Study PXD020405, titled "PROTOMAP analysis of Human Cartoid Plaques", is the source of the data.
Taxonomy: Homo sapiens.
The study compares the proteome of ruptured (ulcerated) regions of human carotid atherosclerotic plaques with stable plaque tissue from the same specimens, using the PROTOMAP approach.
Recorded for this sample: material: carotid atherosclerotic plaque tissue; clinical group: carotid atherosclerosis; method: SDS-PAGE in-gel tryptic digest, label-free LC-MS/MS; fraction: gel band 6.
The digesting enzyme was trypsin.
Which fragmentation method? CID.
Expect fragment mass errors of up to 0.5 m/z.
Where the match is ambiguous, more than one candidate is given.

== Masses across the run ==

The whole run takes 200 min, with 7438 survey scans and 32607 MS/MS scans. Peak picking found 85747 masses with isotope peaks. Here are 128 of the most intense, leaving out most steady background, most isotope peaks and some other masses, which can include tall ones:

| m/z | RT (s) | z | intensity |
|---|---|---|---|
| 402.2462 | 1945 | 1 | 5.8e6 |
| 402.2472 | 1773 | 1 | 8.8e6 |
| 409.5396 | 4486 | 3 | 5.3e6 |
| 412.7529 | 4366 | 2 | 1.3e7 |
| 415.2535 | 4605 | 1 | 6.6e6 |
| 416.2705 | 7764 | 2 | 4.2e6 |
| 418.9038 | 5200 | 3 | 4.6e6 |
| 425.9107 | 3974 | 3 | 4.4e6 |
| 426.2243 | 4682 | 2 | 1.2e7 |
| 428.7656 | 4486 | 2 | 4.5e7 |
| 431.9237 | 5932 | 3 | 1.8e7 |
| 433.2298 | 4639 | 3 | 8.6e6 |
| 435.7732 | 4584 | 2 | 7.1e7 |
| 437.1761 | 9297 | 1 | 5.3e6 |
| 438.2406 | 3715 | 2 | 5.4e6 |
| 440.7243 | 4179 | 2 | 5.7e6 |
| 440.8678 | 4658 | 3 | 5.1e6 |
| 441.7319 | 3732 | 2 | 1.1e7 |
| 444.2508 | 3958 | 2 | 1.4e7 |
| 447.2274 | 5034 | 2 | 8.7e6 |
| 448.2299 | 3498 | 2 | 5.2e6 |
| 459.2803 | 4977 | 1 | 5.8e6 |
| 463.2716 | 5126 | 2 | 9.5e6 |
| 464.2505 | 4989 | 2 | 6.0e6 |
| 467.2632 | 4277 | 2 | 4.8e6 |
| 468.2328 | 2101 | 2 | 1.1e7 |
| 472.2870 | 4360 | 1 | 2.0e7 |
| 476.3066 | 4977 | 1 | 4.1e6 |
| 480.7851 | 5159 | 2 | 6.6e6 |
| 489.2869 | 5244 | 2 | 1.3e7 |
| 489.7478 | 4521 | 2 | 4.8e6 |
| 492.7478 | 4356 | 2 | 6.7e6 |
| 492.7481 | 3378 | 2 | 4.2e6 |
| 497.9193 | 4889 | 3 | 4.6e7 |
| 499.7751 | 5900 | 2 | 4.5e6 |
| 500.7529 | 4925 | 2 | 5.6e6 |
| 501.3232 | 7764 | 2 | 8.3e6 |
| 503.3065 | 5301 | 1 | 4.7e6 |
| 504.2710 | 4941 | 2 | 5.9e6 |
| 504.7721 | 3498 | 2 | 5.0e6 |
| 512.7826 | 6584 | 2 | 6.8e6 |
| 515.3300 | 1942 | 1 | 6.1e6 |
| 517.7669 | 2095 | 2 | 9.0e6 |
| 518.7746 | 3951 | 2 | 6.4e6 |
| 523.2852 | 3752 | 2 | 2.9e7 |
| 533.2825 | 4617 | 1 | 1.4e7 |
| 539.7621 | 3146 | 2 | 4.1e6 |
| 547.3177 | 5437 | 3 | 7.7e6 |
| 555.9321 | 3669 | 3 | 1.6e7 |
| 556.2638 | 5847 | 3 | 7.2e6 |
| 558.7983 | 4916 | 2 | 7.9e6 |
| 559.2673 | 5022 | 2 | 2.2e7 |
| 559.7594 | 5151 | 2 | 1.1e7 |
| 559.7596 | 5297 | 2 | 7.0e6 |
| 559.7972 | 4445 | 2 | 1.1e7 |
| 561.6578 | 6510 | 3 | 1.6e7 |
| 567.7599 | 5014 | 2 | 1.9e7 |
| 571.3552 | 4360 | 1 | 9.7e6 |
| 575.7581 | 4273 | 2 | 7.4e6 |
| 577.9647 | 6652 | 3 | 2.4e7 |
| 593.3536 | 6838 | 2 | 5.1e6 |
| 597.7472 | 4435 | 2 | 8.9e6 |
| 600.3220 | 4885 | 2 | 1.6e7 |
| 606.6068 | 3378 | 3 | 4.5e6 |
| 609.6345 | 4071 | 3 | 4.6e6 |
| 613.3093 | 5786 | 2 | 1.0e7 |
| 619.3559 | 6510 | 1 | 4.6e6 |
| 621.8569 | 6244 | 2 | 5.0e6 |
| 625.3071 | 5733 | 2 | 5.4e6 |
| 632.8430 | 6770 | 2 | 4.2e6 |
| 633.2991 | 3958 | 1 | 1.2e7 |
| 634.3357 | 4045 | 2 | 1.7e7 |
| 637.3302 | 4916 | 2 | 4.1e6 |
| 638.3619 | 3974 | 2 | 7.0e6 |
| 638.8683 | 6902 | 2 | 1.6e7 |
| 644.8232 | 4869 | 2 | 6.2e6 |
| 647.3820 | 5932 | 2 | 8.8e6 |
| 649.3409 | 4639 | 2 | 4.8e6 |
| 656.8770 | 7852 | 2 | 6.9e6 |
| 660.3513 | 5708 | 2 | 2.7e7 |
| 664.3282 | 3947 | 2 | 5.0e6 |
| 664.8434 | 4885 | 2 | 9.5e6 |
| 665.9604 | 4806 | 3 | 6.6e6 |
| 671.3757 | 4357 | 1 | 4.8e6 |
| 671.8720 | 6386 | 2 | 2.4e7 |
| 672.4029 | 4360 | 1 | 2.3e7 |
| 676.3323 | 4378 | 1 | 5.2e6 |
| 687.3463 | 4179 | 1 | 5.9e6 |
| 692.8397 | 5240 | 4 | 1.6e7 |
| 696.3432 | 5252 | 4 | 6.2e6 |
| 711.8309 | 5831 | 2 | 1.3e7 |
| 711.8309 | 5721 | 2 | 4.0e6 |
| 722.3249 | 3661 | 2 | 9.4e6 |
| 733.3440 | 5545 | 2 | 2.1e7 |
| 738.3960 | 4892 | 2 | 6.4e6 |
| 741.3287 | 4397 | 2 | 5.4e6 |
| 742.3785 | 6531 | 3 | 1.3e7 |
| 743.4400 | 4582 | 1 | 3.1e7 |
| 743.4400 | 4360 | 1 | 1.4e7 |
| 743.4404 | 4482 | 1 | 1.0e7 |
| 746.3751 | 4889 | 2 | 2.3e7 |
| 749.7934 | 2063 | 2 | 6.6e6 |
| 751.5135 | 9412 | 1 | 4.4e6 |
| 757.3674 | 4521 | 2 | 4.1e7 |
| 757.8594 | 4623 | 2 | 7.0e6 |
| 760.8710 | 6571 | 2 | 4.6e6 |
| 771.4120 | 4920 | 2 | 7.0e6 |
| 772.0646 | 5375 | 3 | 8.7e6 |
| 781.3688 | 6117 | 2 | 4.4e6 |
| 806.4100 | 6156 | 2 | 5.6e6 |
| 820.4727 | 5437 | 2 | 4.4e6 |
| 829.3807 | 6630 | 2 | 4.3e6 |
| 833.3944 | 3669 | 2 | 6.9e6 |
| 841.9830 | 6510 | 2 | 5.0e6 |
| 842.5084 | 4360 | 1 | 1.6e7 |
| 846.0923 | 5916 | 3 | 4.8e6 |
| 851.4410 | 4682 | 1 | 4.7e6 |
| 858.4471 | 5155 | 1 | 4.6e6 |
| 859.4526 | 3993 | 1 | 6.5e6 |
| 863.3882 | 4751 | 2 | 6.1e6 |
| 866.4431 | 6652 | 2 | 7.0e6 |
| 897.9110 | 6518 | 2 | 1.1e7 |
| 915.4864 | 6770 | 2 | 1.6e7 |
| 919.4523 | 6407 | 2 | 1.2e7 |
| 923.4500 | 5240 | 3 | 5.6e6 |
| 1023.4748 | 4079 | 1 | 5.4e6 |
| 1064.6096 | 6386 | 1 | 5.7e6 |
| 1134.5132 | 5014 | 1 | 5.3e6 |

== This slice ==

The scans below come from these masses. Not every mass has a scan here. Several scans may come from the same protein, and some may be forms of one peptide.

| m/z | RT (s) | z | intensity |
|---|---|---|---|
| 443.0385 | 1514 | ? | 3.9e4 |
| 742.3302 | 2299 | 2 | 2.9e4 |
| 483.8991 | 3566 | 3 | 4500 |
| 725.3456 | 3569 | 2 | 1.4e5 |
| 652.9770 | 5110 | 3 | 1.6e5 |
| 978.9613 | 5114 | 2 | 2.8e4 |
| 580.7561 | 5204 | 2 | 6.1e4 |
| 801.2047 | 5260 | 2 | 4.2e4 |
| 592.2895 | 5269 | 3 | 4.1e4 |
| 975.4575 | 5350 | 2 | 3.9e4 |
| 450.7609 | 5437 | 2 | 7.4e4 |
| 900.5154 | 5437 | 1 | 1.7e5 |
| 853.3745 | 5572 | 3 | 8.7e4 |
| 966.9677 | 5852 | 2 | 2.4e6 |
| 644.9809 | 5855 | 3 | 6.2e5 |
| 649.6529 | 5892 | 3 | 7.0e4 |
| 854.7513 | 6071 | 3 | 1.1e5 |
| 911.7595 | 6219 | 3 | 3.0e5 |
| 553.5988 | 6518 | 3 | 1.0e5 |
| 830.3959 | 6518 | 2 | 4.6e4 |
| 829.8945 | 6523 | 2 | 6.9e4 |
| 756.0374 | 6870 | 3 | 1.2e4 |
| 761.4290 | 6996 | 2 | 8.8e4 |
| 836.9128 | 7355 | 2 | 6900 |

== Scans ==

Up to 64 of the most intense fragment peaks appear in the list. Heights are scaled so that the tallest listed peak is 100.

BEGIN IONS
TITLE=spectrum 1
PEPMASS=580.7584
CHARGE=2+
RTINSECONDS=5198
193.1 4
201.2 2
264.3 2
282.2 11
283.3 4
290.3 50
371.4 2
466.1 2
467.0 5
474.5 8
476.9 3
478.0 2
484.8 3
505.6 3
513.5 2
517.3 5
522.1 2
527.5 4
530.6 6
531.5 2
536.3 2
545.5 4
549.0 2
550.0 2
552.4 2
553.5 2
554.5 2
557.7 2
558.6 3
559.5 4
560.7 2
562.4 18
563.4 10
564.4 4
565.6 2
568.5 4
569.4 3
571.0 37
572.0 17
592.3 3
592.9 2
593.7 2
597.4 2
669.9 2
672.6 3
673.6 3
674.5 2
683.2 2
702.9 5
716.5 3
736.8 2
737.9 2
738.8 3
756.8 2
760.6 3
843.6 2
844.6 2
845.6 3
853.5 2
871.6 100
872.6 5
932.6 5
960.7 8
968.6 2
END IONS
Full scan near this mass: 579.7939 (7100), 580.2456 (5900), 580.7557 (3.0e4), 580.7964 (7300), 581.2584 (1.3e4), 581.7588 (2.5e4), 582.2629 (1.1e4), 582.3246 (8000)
Fragment matches: 193.1 (y1) | 201.2 (a2) | 290.3 (y2) | 716.5 (y6) | 845.6 (y7) | 853.5 (b8-H2O) | 871.6 (b8) | 872.6 (b8 M+1) | 932.6 (y8) | 968.6 (b9)
Peptide call: DLSEAHFAPC[Propionamide]
Confidence: likely
Source protein: Insulin-like growth factor-binding protein complex acid labile subunit (IGFALS, P35858), if the peptide is right

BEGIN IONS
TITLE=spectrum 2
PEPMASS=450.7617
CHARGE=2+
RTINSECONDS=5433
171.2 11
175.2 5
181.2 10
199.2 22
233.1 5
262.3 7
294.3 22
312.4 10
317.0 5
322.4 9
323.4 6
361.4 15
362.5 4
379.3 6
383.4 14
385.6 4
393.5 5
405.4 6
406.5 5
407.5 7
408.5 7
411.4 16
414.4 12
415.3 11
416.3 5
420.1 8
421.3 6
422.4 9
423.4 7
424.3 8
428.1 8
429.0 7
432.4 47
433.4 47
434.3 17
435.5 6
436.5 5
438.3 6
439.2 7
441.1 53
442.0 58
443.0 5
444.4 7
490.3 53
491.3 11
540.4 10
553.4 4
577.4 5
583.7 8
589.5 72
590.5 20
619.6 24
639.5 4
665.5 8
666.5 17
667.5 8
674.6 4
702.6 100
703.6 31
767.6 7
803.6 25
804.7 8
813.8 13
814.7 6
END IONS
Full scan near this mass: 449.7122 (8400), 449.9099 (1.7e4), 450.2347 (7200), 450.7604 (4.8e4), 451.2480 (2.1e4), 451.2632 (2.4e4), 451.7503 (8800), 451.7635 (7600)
Fragment matches: 175.2 (y1) | 294.3 (y2-H2O) | 312.4 (y2) | 411.4 (y3) | 442.0 (precursor-H2O^2) | 490.3 (b4) | 491.3 (b4 M+1) | 589.5 (b5) | 590.5 (b5 M+1) | 666.5 (y5) | 667.5 (y5 M+1) | 813.8 (y6) | 814.7 (y6 M+1)
Peptide call: SFRVVHR
Confidence: very likely
Source protein: Pleckstrin homology domain-containing family M member 1 (PLEKHM1, Q9Y4G2)

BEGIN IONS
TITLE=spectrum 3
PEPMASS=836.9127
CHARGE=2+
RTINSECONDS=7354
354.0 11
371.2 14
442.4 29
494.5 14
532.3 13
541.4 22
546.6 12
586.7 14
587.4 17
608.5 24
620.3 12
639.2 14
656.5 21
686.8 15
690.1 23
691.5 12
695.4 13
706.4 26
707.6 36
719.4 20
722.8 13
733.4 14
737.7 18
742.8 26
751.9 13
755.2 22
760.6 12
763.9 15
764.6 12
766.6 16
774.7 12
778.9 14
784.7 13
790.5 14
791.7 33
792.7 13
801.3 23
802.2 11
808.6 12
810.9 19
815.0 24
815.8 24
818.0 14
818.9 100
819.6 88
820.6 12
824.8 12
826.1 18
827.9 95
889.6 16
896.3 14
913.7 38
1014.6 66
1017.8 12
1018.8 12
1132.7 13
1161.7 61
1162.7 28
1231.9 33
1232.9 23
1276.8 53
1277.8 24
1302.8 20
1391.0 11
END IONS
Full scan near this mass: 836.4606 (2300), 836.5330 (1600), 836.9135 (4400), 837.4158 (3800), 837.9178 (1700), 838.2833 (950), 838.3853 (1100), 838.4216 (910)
Fragment matches: 371.2 (y3) | 442.4 (y4) | 494.5 (b5-H2O) | 541.4 (y5) | 656.5 (y6) | 760.6 (b7) | 827.9 (precursor-H2O^2) | 889.6 (b8) | 913.7 (y8) | 1014.6 (y9) | 1017.8 (b9) | 1132.7 (b10) | 1161.7 (y10) | 1162.7 (y10 M+1) | 1231.9 (b11) | 1232.9 (b11 M+1) | 1276.8 (y11) | 1277.8 (y11 M+1) | 1302.8 (b12)
Peptide call: LGILDFTEQDVASHQ
Confidence: near certain
Source protein: Hematopoietic progenitor cell antigen CD34 (CD34, P28906)

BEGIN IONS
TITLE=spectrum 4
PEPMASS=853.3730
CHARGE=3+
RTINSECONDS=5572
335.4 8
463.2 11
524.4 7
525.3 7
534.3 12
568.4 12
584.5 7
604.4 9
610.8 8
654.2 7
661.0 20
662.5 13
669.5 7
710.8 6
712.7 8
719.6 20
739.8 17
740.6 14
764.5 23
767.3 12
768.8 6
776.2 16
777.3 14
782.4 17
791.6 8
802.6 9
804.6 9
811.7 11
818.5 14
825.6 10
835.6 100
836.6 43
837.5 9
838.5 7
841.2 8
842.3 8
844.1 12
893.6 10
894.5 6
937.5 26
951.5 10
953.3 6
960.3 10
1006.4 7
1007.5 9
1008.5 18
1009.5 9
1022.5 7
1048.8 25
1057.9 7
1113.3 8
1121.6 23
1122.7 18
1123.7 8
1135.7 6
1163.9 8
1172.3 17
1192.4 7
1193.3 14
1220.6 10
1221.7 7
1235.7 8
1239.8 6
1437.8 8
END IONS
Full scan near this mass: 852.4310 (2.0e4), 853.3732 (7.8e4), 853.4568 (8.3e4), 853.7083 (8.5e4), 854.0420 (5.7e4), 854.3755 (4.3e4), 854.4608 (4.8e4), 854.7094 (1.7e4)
Fragment matches: 335.4 (y2) | 463.2 (y3) | 534.3 (y4) | 610.8 (y10^2) | 654.2 (b5) | 662.5 (y5) | 719.6 (b13^2) | 739.8 (y13^2) | 776.2 (b14^2) | 802.6 (b15-H2O^2) | 811.7 (b15^2) | 937.5 (y7) | 953.3 (y17^2) | 1008.5 (y8) | 1009.5 (y8 M+1) | 1048.8 (b19^2) | 1121.6 (y9) | 1122.7 (y9 M+1) | 1172.3 (y20^2) | 1220.6 (y10) | 1221.7 (y10 M+1) | 1239.8 (b11) | 1437.8 (b13)
Peptide call: SQC[Propionamide]TYSNPEGTVVLAC[Carbamidomethyl]DQAQC[Carbamidomethyl]R
Confidence: likely
Source protein: Carboxypeptidase N subunit 2 (CPN2, P22792), if the peptide is right

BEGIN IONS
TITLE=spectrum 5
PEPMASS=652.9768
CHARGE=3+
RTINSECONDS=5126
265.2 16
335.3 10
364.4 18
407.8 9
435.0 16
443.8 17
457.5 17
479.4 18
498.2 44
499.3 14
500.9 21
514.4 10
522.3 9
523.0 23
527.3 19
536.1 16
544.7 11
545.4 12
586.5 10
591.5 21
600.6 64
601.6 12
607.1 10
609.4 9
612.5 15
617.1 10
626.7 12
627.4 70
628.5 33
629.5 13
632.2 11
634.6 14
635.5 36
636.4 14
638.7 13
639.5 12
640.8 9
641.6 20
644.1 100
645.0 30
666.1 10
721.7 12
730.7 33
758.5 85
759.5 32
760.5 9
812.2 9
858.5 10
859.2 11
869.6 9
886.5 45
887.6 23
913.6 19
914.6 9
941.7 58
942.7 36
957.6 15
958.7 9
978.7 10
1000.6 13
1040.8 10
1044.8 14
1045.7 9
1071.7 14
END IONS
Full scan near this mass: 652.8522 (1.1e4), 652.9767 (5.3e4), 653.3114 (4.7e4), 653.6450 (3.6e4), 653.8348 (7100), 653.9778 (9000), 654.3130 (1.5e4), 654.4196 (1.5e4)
Fragment matches: 335.3 (y2) | 443.8 (y6^2) | 457.5 (b8^2) | 479.4 (y7^2) | 498.2 (y3) | 499.3 (y3 M+1) | 500.9 (b9^2) | 523.0 (y8^2) | 591.5 (b11-H2O^2) | 600.6 (b11^2) | 612.5 (b5) | 627.4 (y4) | 628.5 (y4 M+1) | 666.1 (b12^2) | 730.7 (b13^2) | 758.5 (y5) | 759.5 (y5 M+1) | 812.2 (b14^2) | 858.5 (y14^2) | 886.5 (y6) | 887.6 (y6 M+1) | 913.6 (b8) | 914.6 (b8 M+1) | 957.6 (y7) | 958.7 (y7 M+1) | 1000.6 (b9) | 1071.7 (b10)
Peptide call: IQKLESDVSAQMEYC[Carbamidomethyl]R
Confidence: near certain
Source protein: Fibrinogen beta chain (FGB, P02675)

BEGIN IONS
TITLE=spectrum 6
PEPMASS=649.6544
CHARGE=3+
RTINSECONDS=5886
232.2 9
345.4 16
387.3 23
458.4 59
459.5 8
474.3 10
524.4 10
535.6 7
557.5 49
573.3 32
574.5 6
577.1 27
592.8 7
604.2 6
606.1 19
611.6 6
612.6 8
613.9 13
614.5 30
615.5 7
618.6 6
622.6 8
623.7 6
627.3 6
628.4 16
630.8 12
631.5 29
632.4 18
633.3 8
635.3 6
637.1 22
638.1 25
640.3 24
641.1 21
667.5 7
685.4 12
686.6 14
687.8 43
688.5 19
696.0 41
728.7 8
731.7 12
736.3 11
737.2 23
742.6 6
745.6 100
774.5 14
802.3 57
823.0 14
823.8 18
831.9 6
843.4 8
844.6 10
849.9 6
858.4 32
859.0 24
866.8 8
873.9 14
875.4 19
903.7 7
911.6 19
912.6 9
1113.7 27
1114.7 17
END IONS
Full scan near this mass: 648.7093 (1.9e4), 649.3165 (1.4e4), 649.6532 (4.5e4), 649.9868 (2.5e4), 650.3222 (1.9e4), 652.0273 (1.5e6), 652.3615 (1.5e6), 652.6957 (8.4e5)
Fragment matches: 232.2 (y2) | 345.4 (y3) | 458.4 (y4) | 459.5 (y4 M+1) | 474.3 (b5) | 557.5 (y5) | 573.3 (b6) | 574.5 (b6 M+1) | 614.5 (y6) | 615.5 (y6 M+1) | 630.8 (y11^2) | 667.5 (b12^2) | 687.8 (y12^2) | 696.0 (b13^2) | 742.6 (y7) | 745.6 (b14^2) | 802.3 (b15^2) | 843.4 (b8-H2O) | 844.6 (b8-NH3) | 858.4 (b16^2) | 875.4 (y16^2)
Peptide call: VVSGMVNC[Propionamide]NDDQGVLLGR
Confidence: likely
Source protein: Protein-glutamine gamma-glutamyltransferase 2 (TGM2, P21980), if the peptide is right

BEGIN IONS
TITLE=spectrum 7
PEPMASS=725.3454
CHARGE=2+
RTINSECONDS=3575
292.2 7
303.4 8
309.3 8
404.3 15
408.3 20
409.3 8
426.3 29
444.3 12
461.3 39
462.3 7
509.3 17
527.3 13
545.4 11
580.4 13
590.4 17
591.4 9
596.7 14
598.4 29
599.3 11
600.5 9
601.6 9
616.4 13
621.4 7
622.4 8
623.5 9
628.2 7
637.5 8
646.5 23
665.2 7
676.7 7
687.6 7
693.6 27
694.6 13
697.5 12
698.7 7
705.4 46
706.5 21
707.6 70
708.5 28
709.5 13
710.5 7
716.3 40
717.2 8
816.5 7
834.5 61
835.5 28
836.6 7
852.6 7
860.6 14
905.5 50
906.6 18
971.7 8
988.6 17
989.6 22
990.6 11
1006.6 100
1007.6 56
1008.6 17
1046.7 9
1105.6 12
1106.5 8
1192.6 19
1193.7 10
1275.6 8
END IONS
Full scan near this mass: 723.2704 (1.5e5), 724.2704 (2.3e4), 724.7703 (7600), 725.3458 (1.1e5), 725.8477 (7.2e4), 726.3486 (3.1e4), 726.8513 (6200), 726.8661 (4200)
Fragment matches: 303.4 (y2) | 404.3 (y3) | 426.3 (b5-H2O) | 444.3 (b5) | 461.3 (y4) | 462.3 (y4 M+1) | 527.3 (b6-H2O) | 545.4 (b6) | 590.4 (y5) | 598.4 (b7-H2O) | 599.3 (b7-H2O M+1) | 616.4 (b7) | 637.5 (y12-H2O^2) | 646.5 (y12^2) | 705.4 (y6) | 706.5 (y6 M+1) | 716.3 (precursor-H2O^2) | 816.5 (y7-H2O) | 834.5 (y7) | 835.5 (y7 M+1) | 860.6 (b9) | 905.5 (y8) | 906.6 (y8 M+1) | 971.7 (b10-H2O) | 988.6 (y9-H2O) | 989.6 (b10) | 990.6 (b10 M+1) | 1006.6 (y9) | 1007.6 (y9 M+1) | 1046.7 (b11) | 1105.6 (y10) | 1106.5 (y10 M+1) | 1192.6 (y11) | 1193.7 (y11 M+1) | 1275.6 (b13)
Peptide call: ASVSVTAEDEGTQR
Confidence: near certain
Source protein: Intercellular adhesion molecule 1 (ICAM1, P05362)

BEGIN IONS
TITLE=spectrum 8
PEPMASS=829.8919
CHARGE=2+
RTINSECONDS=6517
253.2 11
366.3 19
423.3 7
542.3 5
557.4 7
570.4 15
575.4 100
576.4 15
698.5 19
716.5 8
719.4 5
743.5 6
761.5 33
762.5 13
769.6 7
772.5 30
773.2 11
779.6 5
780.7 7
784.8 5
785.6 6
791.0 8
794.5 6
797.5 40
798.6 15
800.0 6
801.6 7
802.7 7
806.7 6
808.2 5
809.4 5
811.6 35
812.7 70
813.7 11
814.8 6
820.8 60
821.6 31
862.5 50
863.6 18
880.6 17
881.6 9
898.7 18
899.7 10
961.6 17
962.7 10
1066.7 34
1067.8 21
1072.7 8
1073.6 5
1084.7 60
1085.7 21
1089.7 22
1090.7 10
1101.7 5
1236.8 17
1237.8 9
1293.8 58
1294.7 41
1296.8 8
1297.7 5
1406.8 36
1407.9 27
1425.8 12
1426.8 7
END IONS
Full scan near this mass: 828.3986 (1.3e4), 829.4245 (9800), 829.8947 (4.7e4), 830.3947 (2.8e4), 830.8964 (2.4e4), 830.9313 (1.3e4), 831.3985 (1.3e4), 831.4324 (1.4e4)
Fragment matches: 253.2 (b2) | 366.3 (b3) | 423.3 (b4) | 557.4 (y5-H2O) | 570.4 (b5) | 575.4 (y5) | 576.4 (y5 M+1) | 698.5 (b6) | 743.5 (y6-H2O) | 761.5 (y6) | 762.5 (y6 M+1) | 769.6 (a7) | 772.5 (y13^2) | 779.6 (b7-H2O) | 797.5 (b7) | 798.6 (b7 M+1) | 820.8 (precursor-H2O^2) | 862.5 (y7) | 863.6 (y7 M+1) | 880.6 (b8-H2O) | 898.7 (b8) | 899.7 (b8 M+1) | 961.6 (y8) | 962.7 (y8 M+1) | 1066.7 (b9-H2O) | 1067.8 (b9-H2O M+1) | 1072.7 (y9-NH3) | 1073.6 (y9-NH3 M+1) | 1084.7 (b9) | 1085.7 (b9 M+1) | 1089.7 (y9) | 1090.7 (y9 M+1) | 1236.8 (y10) | 1237.8 (y10 M+1) | 1293.8 (y11) | 1294.7 (y11 M+1) | 1296.8 (b11) | 1297.7 (b11 M+1) | 1406.8 (y12) | 1407.9 (y12 M+1) | 1425.8 (b12) | 1426.8 (b12 M+1)
Peptide call: DHLGFQVTWPDESK
Confidence: near certain
Source protein: Carboxypeptidase N subunit 2 (CPN2, P22792)

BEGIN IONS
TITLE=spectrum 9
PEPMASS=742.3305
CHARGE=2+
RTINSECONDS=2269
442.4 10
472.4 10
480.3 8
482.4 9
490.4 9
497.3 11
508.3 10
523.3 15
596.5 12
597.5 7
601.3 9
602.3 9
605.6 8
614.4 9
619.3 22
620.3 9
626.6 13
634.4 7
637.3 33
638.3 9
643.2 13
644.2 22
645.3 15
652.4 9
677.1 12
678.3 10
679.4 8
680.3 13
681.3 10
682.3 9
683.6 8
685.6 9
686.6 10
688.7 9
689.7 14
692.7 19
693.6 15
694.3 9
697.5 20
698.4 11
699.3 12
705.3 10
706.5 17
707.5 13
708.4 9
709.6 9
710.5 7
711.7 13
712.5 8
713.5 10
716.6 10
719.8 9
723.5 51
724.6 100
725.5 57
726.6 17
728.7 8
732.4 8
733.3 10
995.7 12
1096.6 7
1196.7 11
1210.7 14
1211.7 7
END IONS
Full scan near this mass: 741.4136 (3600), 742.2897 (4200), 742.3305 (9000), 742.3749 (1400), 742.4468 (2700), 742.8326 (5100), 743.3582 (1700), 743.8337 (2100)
Fragment matches: 472.4 (b4-NH3) | 523.3 (y4) | 709.6 (y6) | 733.3 (precursor-H2O^2) | 995.7 (y9) | 1096.6 (y10) | 1210.7 (y11) | 1211.7 (y11 M+1)
Peptide call: LC[Carbamidomethyl]NTGDNSVC[Propionamide]TTK
Confidence: long shot
Source protein: Plasma kallikrein (KLKB1, P03952), if the peptide is right

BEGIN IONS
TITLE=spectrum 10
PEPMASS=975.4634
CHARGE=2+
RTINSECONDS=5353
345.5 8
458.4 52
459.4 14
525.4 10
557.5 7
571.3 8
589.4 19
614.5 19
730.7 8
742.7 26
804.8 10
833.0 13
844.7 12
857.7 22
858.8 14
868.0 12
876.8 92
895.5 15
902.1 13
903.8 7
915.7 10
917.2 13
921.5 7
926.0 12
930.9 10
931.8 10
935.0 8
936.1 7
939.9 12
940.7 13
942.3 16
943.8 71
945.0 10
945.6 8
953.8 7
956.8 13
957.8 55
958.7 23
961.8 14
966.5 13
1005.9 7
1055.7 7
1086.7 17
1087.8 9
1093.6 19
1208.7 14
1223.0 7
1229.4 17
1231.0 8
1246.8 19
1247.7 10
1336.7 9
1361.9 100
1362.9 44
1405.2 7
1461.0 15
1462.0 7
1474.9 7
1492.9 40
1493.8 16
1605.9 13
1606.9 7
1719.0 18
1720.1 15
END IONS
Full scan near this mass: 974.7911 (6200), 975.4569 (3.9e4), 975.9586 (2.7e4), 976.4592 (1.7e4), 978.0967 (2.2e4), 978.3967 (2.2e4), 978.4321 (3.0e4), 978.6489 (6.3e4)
Fragment matches: 345.5 (y3) | 458.4 (y4) | 459.4 (y4 M+1) | 557.5 (y5) | 571.3 (b6-H2O) | 589.4 (b6) | 614.5 (y6) | 742.7 (y7) | 804.8 (y14^2) | 833.0 (y15^2) | 857.7 (y8) | 858.8 (y8 M+1) | 876.8 (y16^2) | 917.2 (y17-H2O^2) | 926.0 (y17^2) | 966.5 (precursor-H2O^2) | 1086.7 (y10) | 1087.8 (y10 M+1) | 1093.6 (b10) | 1208.7 (b11) | 1246.8 (y11) | 1247.7 (y11 M+1) | 1336.7 (b12) | 1361.9 (y12) | 1362.9 (y12 M+1) | 1461.0 (y13) | 1462.0 (y13 M+1) | 1474.9 (b14-H2O) | 1492.9 (b14) | 1493.8 (b14 M+1) | 1605.9 (b15) | 1606.9 (b15 M+1) | 1719.0 (b16) | 1720.1 (b16 M+1)
Peptide call: VVSGM[Oxidation]VN[Deamidated]C[Carbamidomethyl]NDDQGVLLGR
Confidence: very likely
Next best: VVSGM[Oxidation]VNC[Carbamidomethyl]N[Deamidated]DDQGVLLGR - long shot
Too few site-determining ions to place the modification firmly.
Source protein: Protein-glutamine gamma-glutamyltransferase 2 (TGM2, P21980)

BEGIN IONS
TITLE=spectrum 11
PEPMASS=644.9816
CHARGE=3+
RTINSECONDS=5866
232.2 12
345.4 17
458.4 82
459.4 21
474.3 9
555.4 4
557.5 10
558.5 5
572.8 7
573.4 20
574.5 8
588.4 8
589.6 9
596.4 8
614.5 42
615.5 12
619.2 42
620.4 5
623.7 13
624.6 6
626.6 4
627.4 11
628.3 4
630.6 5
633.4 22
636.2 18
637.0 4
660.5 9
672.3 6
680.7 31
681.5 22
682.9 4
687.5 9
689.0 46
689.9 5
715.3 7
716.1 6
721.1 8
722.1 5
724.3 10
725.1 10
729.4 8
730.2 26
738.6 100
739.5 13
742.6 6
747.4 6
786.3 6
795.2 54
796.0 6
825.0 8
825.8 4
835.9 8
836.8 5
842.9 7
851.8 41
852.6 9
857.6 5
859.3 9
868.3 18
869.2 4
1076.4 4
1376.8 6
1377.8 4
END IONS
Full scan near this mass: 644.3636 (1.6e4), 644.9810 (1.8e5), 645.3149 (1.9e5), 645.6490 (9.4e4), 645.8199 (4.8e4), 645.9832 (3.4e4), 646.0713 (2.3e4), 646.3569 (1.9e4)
Against scan 10, this peptide measures about 16.99 Da lighter. Shared peaks include scan 10's y3, y4, y5, y6, y7 and y8. Moved by the same mass, divided by the ion's charge: that scan's b10 to 1076.4, y16^2 to 868.3.
Fragment matches: 232.2 (y2) | 345.4 (y3) | 458.4 (y4) | 459.4 (y4 M+1) | 474.3 (b5) | 555.4 (b6-H2O) | 557.5 (y5) | 558.5 (y5 M+1) | 573.4 (b6) | 574.5 (b6 M+1) | 614.5 (y6) | 615.5 (y6 M+1) | 623.7 (y11^2) | 660.5 (b12^2) | 680.7 (y12^2) | 687.5 (b7) | 689.0 (b13^2) | 729.4 (b14-H2O^2) | 730.2 (y13^2) | 738.6 (b14^2) | 742.6 (y7) | 795.2 (b15^2) | 851.8 (b16^2) | 857.6 (y8) | 868.3 (y16^2) | 1076.4 (b10) | 1376.8 (b13) | 1377.8 (b13 M+1)
Peptide call: VVSGMVNC[Carbamidomethyl]NDDQGVLLGR
Confidence: near certain
Source protein: Protein-glutamine gamma-glutamyltransferase 2 (TGM2, P21980)

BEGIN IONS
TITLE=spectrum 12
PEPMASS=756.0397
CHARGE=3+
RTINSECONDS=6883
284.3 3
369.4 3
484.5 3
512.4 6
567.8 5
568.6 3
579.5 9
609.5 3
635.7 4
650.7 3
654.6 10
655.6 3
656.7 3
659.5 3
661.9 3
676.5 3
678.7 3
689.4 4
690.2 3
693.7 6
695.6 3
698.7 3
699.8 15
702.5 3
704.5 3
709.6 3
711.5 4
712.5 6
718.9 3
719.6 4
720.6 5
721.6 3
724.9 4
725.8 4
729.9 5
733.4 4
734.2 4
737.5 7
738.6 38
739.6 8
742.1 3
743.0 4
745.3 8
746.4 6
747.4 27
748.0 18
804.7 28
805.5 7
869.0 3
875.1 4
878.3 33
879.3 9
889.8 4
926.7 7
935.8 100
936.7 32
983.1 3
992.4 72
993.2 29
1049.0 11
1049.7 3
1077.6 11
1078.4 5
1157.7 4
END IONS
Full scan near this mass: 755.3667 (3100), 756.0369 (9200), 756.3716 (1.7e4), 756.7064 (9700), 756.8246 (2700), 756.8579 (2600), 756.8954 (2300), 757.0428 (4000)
Fragment matches: 284.3 (b3) | 512.4 (b5) | 567.8 (y10^2) | 659.5 (b6) | 689.4 (y12^2) | 699.8 (y18^3) | 804.7 (y14^2) | 878.3 (y15^2) | 935.8 (y16^2) | 992.4 (y17^2)
Peptide call: LGILDFTEQDVASHQSYSQK
Confidence: very likely
Source protein: Hematopoietic progenitor cell antigen CD34 (CD34, P28906)

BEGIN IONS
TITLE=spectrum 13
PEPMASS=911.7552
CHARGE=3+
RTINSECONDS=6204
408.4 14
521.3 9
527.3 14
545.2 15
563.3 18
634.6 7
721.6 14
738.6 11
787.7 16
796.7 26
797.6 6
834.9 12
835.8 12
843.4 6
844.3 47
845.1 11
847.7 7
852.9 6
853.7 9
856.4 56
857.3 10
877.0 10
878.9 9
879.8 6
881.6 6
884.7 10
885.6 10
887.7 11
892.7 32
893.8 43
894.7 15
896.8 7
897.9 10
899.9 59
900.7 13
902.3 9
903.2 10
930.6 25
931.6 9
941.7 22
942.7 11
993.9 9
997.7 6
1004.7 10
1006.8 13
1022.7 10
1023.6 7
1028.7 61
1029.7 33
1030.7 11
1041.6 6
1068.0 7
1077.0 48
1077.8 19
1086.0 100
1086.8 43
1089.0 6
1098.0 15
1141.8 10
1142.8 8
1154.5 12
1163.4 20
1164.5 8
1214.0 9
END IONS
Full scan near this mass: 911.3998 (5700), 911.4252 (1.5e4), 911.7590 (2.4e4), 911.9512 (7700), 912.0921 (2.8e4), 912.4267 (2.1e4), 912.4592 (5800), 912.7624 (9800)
Fragment matches: 408.4 (y3) | 521.3 (y4) | 563.3 (b6) | 634.6 (y5) | 721.6 (y6) | 847.7 (y15-H2O^2) | 853.7 (b17^2) | 856.4 (y15^2) | 884.7 (y7) | 941.7 (y8) | 942.7 (y8 M+1) | 1022.7 (b11) | 1023.6 (b11 M+1) | 1028.7 (y9) | 1029.7 (y9 M+1) | 1041.6 (b21-H2O^2) | 1086.0 (y20^2) | 1141.8 (y10) | 1142.8 (y10 M+1)
Peptide call: TSESGTPSSSTPQEN[Deamidated]TISGYSLLTC[Carbamidomethyl]K
Confidence: likely
Next best: TSESGTPSSSTPQ[Deamidated]ENTISGYSLLTC[Carbamidomethyl]K - long shot
Too few site-determining ions to place the modification firmly.
Source protein: Plasma kallikrein (KLKB1, P03952)

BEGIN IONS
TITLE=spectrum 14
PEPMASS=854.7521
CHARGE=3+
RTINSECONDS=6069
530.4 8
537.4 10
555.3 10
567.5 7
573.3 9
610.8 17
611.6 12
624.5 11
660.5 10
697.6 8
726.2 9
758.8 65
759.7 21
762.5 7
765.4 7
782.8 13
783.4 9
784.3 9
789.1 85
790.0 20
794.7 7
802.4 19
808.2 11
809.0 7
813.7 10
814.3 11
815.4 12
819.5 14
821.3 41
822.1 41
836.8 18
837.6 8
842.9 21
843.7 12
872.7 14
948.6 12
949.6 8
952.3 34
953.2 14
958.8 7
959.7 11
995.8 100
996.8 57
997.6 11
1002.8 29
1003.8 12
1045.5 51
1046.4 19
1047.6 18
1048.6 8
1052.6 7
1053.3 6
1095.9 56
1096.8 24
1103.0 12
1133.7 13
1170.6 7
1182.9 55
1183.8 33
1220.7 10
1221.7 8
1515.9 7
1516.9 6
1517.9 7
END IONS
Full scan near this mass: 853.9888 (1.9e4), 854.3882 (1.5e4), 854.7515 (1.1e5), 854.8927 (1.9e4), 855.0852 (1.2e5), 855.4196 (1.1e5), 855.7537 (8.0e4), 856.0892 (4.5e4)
Fragment matches: 530.4 (y4) | 555.3 (b5-H2O) | 567.5 (y9^2) | 573.3 (b5) | 660.5 (y11^2 or b6) | 758.8 (y13^2) | 789.1 (y20^3) | 802.4 (b7-H2O or y6-NH3) | 808.2 (b15^2) | 815.4 (y14^2 or y21-H2O^3) | 819.5 (y6) | 821.3 (y21^3) | 948.6 (y7) | 949.6 (y7 M+1) | 952.3 (y16^2) | 995.8 (y17^2) | 1045.5 (y18^2) | 1095.9 (y19^2) | 1133.7 (y9) | 1182.9 (y20^2) | 1220.7 (y10) | 1221.7 (y10 M+1) | 1515.9 (y13) | 1516.9 (y13 M+1)
Peptide call: TPC[Propionamide]TVSC[Carbamidomethyl]NIPVVSGKEC[Carbamidomethyl]EEIIR
Confidence: very likely
Source protein: Fibrinogen beta chain (FGB, P02675)

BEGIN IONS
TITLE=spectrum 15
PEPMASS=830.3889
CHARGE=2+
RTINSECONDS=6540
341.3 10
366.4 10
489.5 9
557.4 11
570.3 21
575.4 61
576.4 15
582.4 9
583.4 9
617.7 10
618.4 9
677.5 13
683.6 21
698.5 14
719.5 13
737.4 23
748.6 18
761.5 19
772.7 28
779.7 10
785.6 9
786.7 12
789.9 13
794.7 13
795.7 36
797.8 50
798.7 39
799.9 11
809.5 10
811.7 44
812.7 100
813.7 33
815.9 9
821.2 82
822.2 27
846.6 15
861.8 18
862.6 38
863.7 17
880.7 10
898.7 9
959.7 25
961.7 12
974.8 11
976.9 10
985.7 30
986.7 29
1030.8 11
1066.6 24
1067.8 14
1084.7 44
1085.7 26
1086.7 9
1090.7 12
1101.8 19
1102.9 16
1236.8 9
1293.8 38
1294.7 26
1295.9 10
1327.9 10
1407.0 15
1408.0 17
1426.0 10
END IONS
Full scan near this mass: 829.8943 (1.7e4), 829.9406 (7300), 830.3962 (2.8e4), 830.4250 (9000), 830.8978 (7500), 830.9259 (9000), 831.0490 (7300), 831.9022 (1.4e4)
Fragment matches: 366.4 (b3) | 570.3 (b5) | 575.4 (y5) | 576.4 (y5 M+1) | 698.5 (b6) | 761.5 (y6) | 772.7 (y13^2) | 821.2 (precursor-H2O^2) | 862.6 (y7) | 863.7 (y7 M+1) | 880.7 (b8-H2O) | 898.7 (b8) | 961.7 (y8) | 1066.6 (b9-H2O) | 1067.8 (b9-H2O M+1) | 1084.7 (b9) | 1085.7 (b9 M+1) | 1236.8 (y10) | 1293.8 (y11) | 1294.7 (y11 M+1) | 1407.0 (y12)
Peptide call: DHLGFQVTWPDESK via the M+1 peak
Confidence: very likely
Source protein: Carboxypeptidase N subunit 2 (CPN2, P22792)

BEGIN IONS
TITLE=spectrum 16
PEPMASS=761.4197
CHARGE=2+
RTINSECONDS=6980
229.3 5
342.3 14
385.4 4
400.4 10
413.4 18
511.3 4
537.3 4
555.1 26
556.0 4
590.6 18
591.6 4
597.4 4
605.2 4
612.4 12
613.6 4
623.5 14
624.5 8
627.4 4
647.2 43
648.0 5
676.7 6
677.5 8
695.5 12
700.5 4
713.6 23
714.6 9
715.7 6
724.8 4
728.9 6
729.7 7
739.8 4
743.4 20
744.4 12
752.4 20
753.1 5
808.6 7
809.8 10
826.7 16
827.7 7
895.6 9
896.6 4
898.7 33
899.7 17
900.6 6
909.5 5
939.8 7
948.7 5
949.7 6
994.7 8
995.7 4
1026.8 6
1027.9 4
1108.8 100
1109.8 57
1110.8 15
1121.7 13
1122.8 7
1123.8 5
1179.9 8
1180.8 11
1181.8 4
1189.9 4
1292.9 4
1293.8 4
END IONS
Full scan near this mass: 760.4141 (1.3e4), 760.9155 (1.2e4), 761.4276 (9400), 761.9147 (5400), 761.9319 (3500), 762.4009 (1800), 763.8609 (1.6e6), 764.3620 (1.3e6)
Fragment matches: 229.3 (b2) | 342.3 (b3) | 385.4 (a4) | 400.4 (y4) | 413.4 (b4) | 511.3 (y5-H2O) | 623.5 (b6) | 647.2 (y12^2) | 752.4 (precursor-H2O^2) | 994.7 (y9-H2O) | 1180.8 (y11) | 1181.8 (y11 M+1) | 1293.8 (y12)
Peptide call: VELAPLPSWQ[Deamidated]PVGK
Confidence: toss-up
Source protein: Intercellular adhesion molecule 1 (ICAM1, P05362), if the peptide is right

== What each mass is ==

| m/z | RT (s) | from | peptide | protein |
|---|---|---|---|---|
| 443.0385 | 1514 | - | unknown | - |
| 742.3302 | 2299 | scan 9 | LC[Carbamidomethyl]NTGDNSVC[Propionamide]TTK (only a guess) | KLKB1, if the peptide is right |
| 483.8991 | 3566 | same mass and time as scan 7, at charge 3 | ASVSVTAEDEGTQR | ICAM1 |
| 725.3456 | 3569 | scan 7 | ASVSVTAEDEGTQR | ICAM1 |
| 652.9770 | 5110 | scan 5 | IQKLESDVSAQMEYC[Carbamidomethyl]R | FGB |
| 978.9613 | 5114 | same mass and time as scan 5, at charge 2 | IQKLESDVSAQMEYC[Carbamidomethyl]R | FGB |
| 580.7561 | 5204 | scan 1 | DLSEAHFAPC[Propionamide] (uncertain) | IGFALS, if the peptide is right |
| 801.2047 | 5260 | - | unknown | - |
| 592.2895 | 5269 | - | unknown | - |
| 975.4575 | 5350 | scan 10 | VVSGM[Oxidation]VN[Deamidated]C[Carbamidomethyl]NDDQGVLLGR (site uncertain) | TGM2 |
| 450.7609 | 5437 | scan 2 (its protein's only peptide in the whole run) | SFRVVHR | PLEKHM1 (rests on one peptide) |
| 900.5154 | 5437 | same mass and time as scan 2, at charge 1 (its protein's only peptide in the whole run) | SFRVVHR | PLEKHM1 (rests on one peptide) |
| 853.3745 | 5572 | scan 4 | SQC[Propionamide]TYSNPEGTVVLAC[Carbamidomethyl]DQAQC[Carbamidomethyl]R (uncertain) | CPN2, if the peptide is right |
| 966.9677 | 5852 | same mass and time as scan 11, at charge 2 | VVSGMVNC[Carbamidomethyl]NDDQGVLLGR | TGM2 |
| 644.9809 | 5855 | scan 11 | VVSGMVNC[Carbamidomethyl]NDDQGVLLGR | TGM2 |
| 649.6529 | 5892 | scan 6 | VVSGMVNC[Propionamide]NDDQGVLLGR (uncertain) | TGM2, if the peptide is right |
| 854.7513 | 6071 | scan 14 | TPC[Propionamide]TVSC[Carbamidomethyl]NIPVVSGKEC[Carbamidomethyl]EEIIR | FGB |
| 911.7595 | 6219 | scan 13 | TSESGTPSSSTPQEN[Deamidated]TISGYSLLTC[Carbamidomethyl]K (site uncertain) | KLKB1 |
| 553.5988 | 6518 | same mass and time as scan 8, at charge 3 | DHLGFQVTWPDESK | CPN2 |
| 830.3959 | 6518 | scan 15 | DHLGFQVTWPDESK via the M+1 peak | CPN2 |
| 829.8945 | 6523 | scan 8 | DHLGFQVTWPDESK | CPN2 |
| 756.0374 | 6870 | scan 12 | LGILDFTEQDVASHQSYSQK | CD34 |
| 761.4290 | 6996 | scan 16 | VELAPLPSWQ[Deamidated]PVGK (uncertain) | ICAM1, if the peptide is right |
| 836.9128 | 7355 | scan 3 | LGILDFTEQDVASHQ | CD34 |

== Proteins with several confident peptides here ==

- Scans 3 and 12: 2 peptides of Hematopoietic progenitor cell antigen CD34 (CD34, P28906). These scans cover residues 270-289 of its 385 residues.
- Scans 5 and 14: 2 peptides of Fibrinogen beta chain (FGB, P02675). These scans cover residues 209-246 of its 491 residues.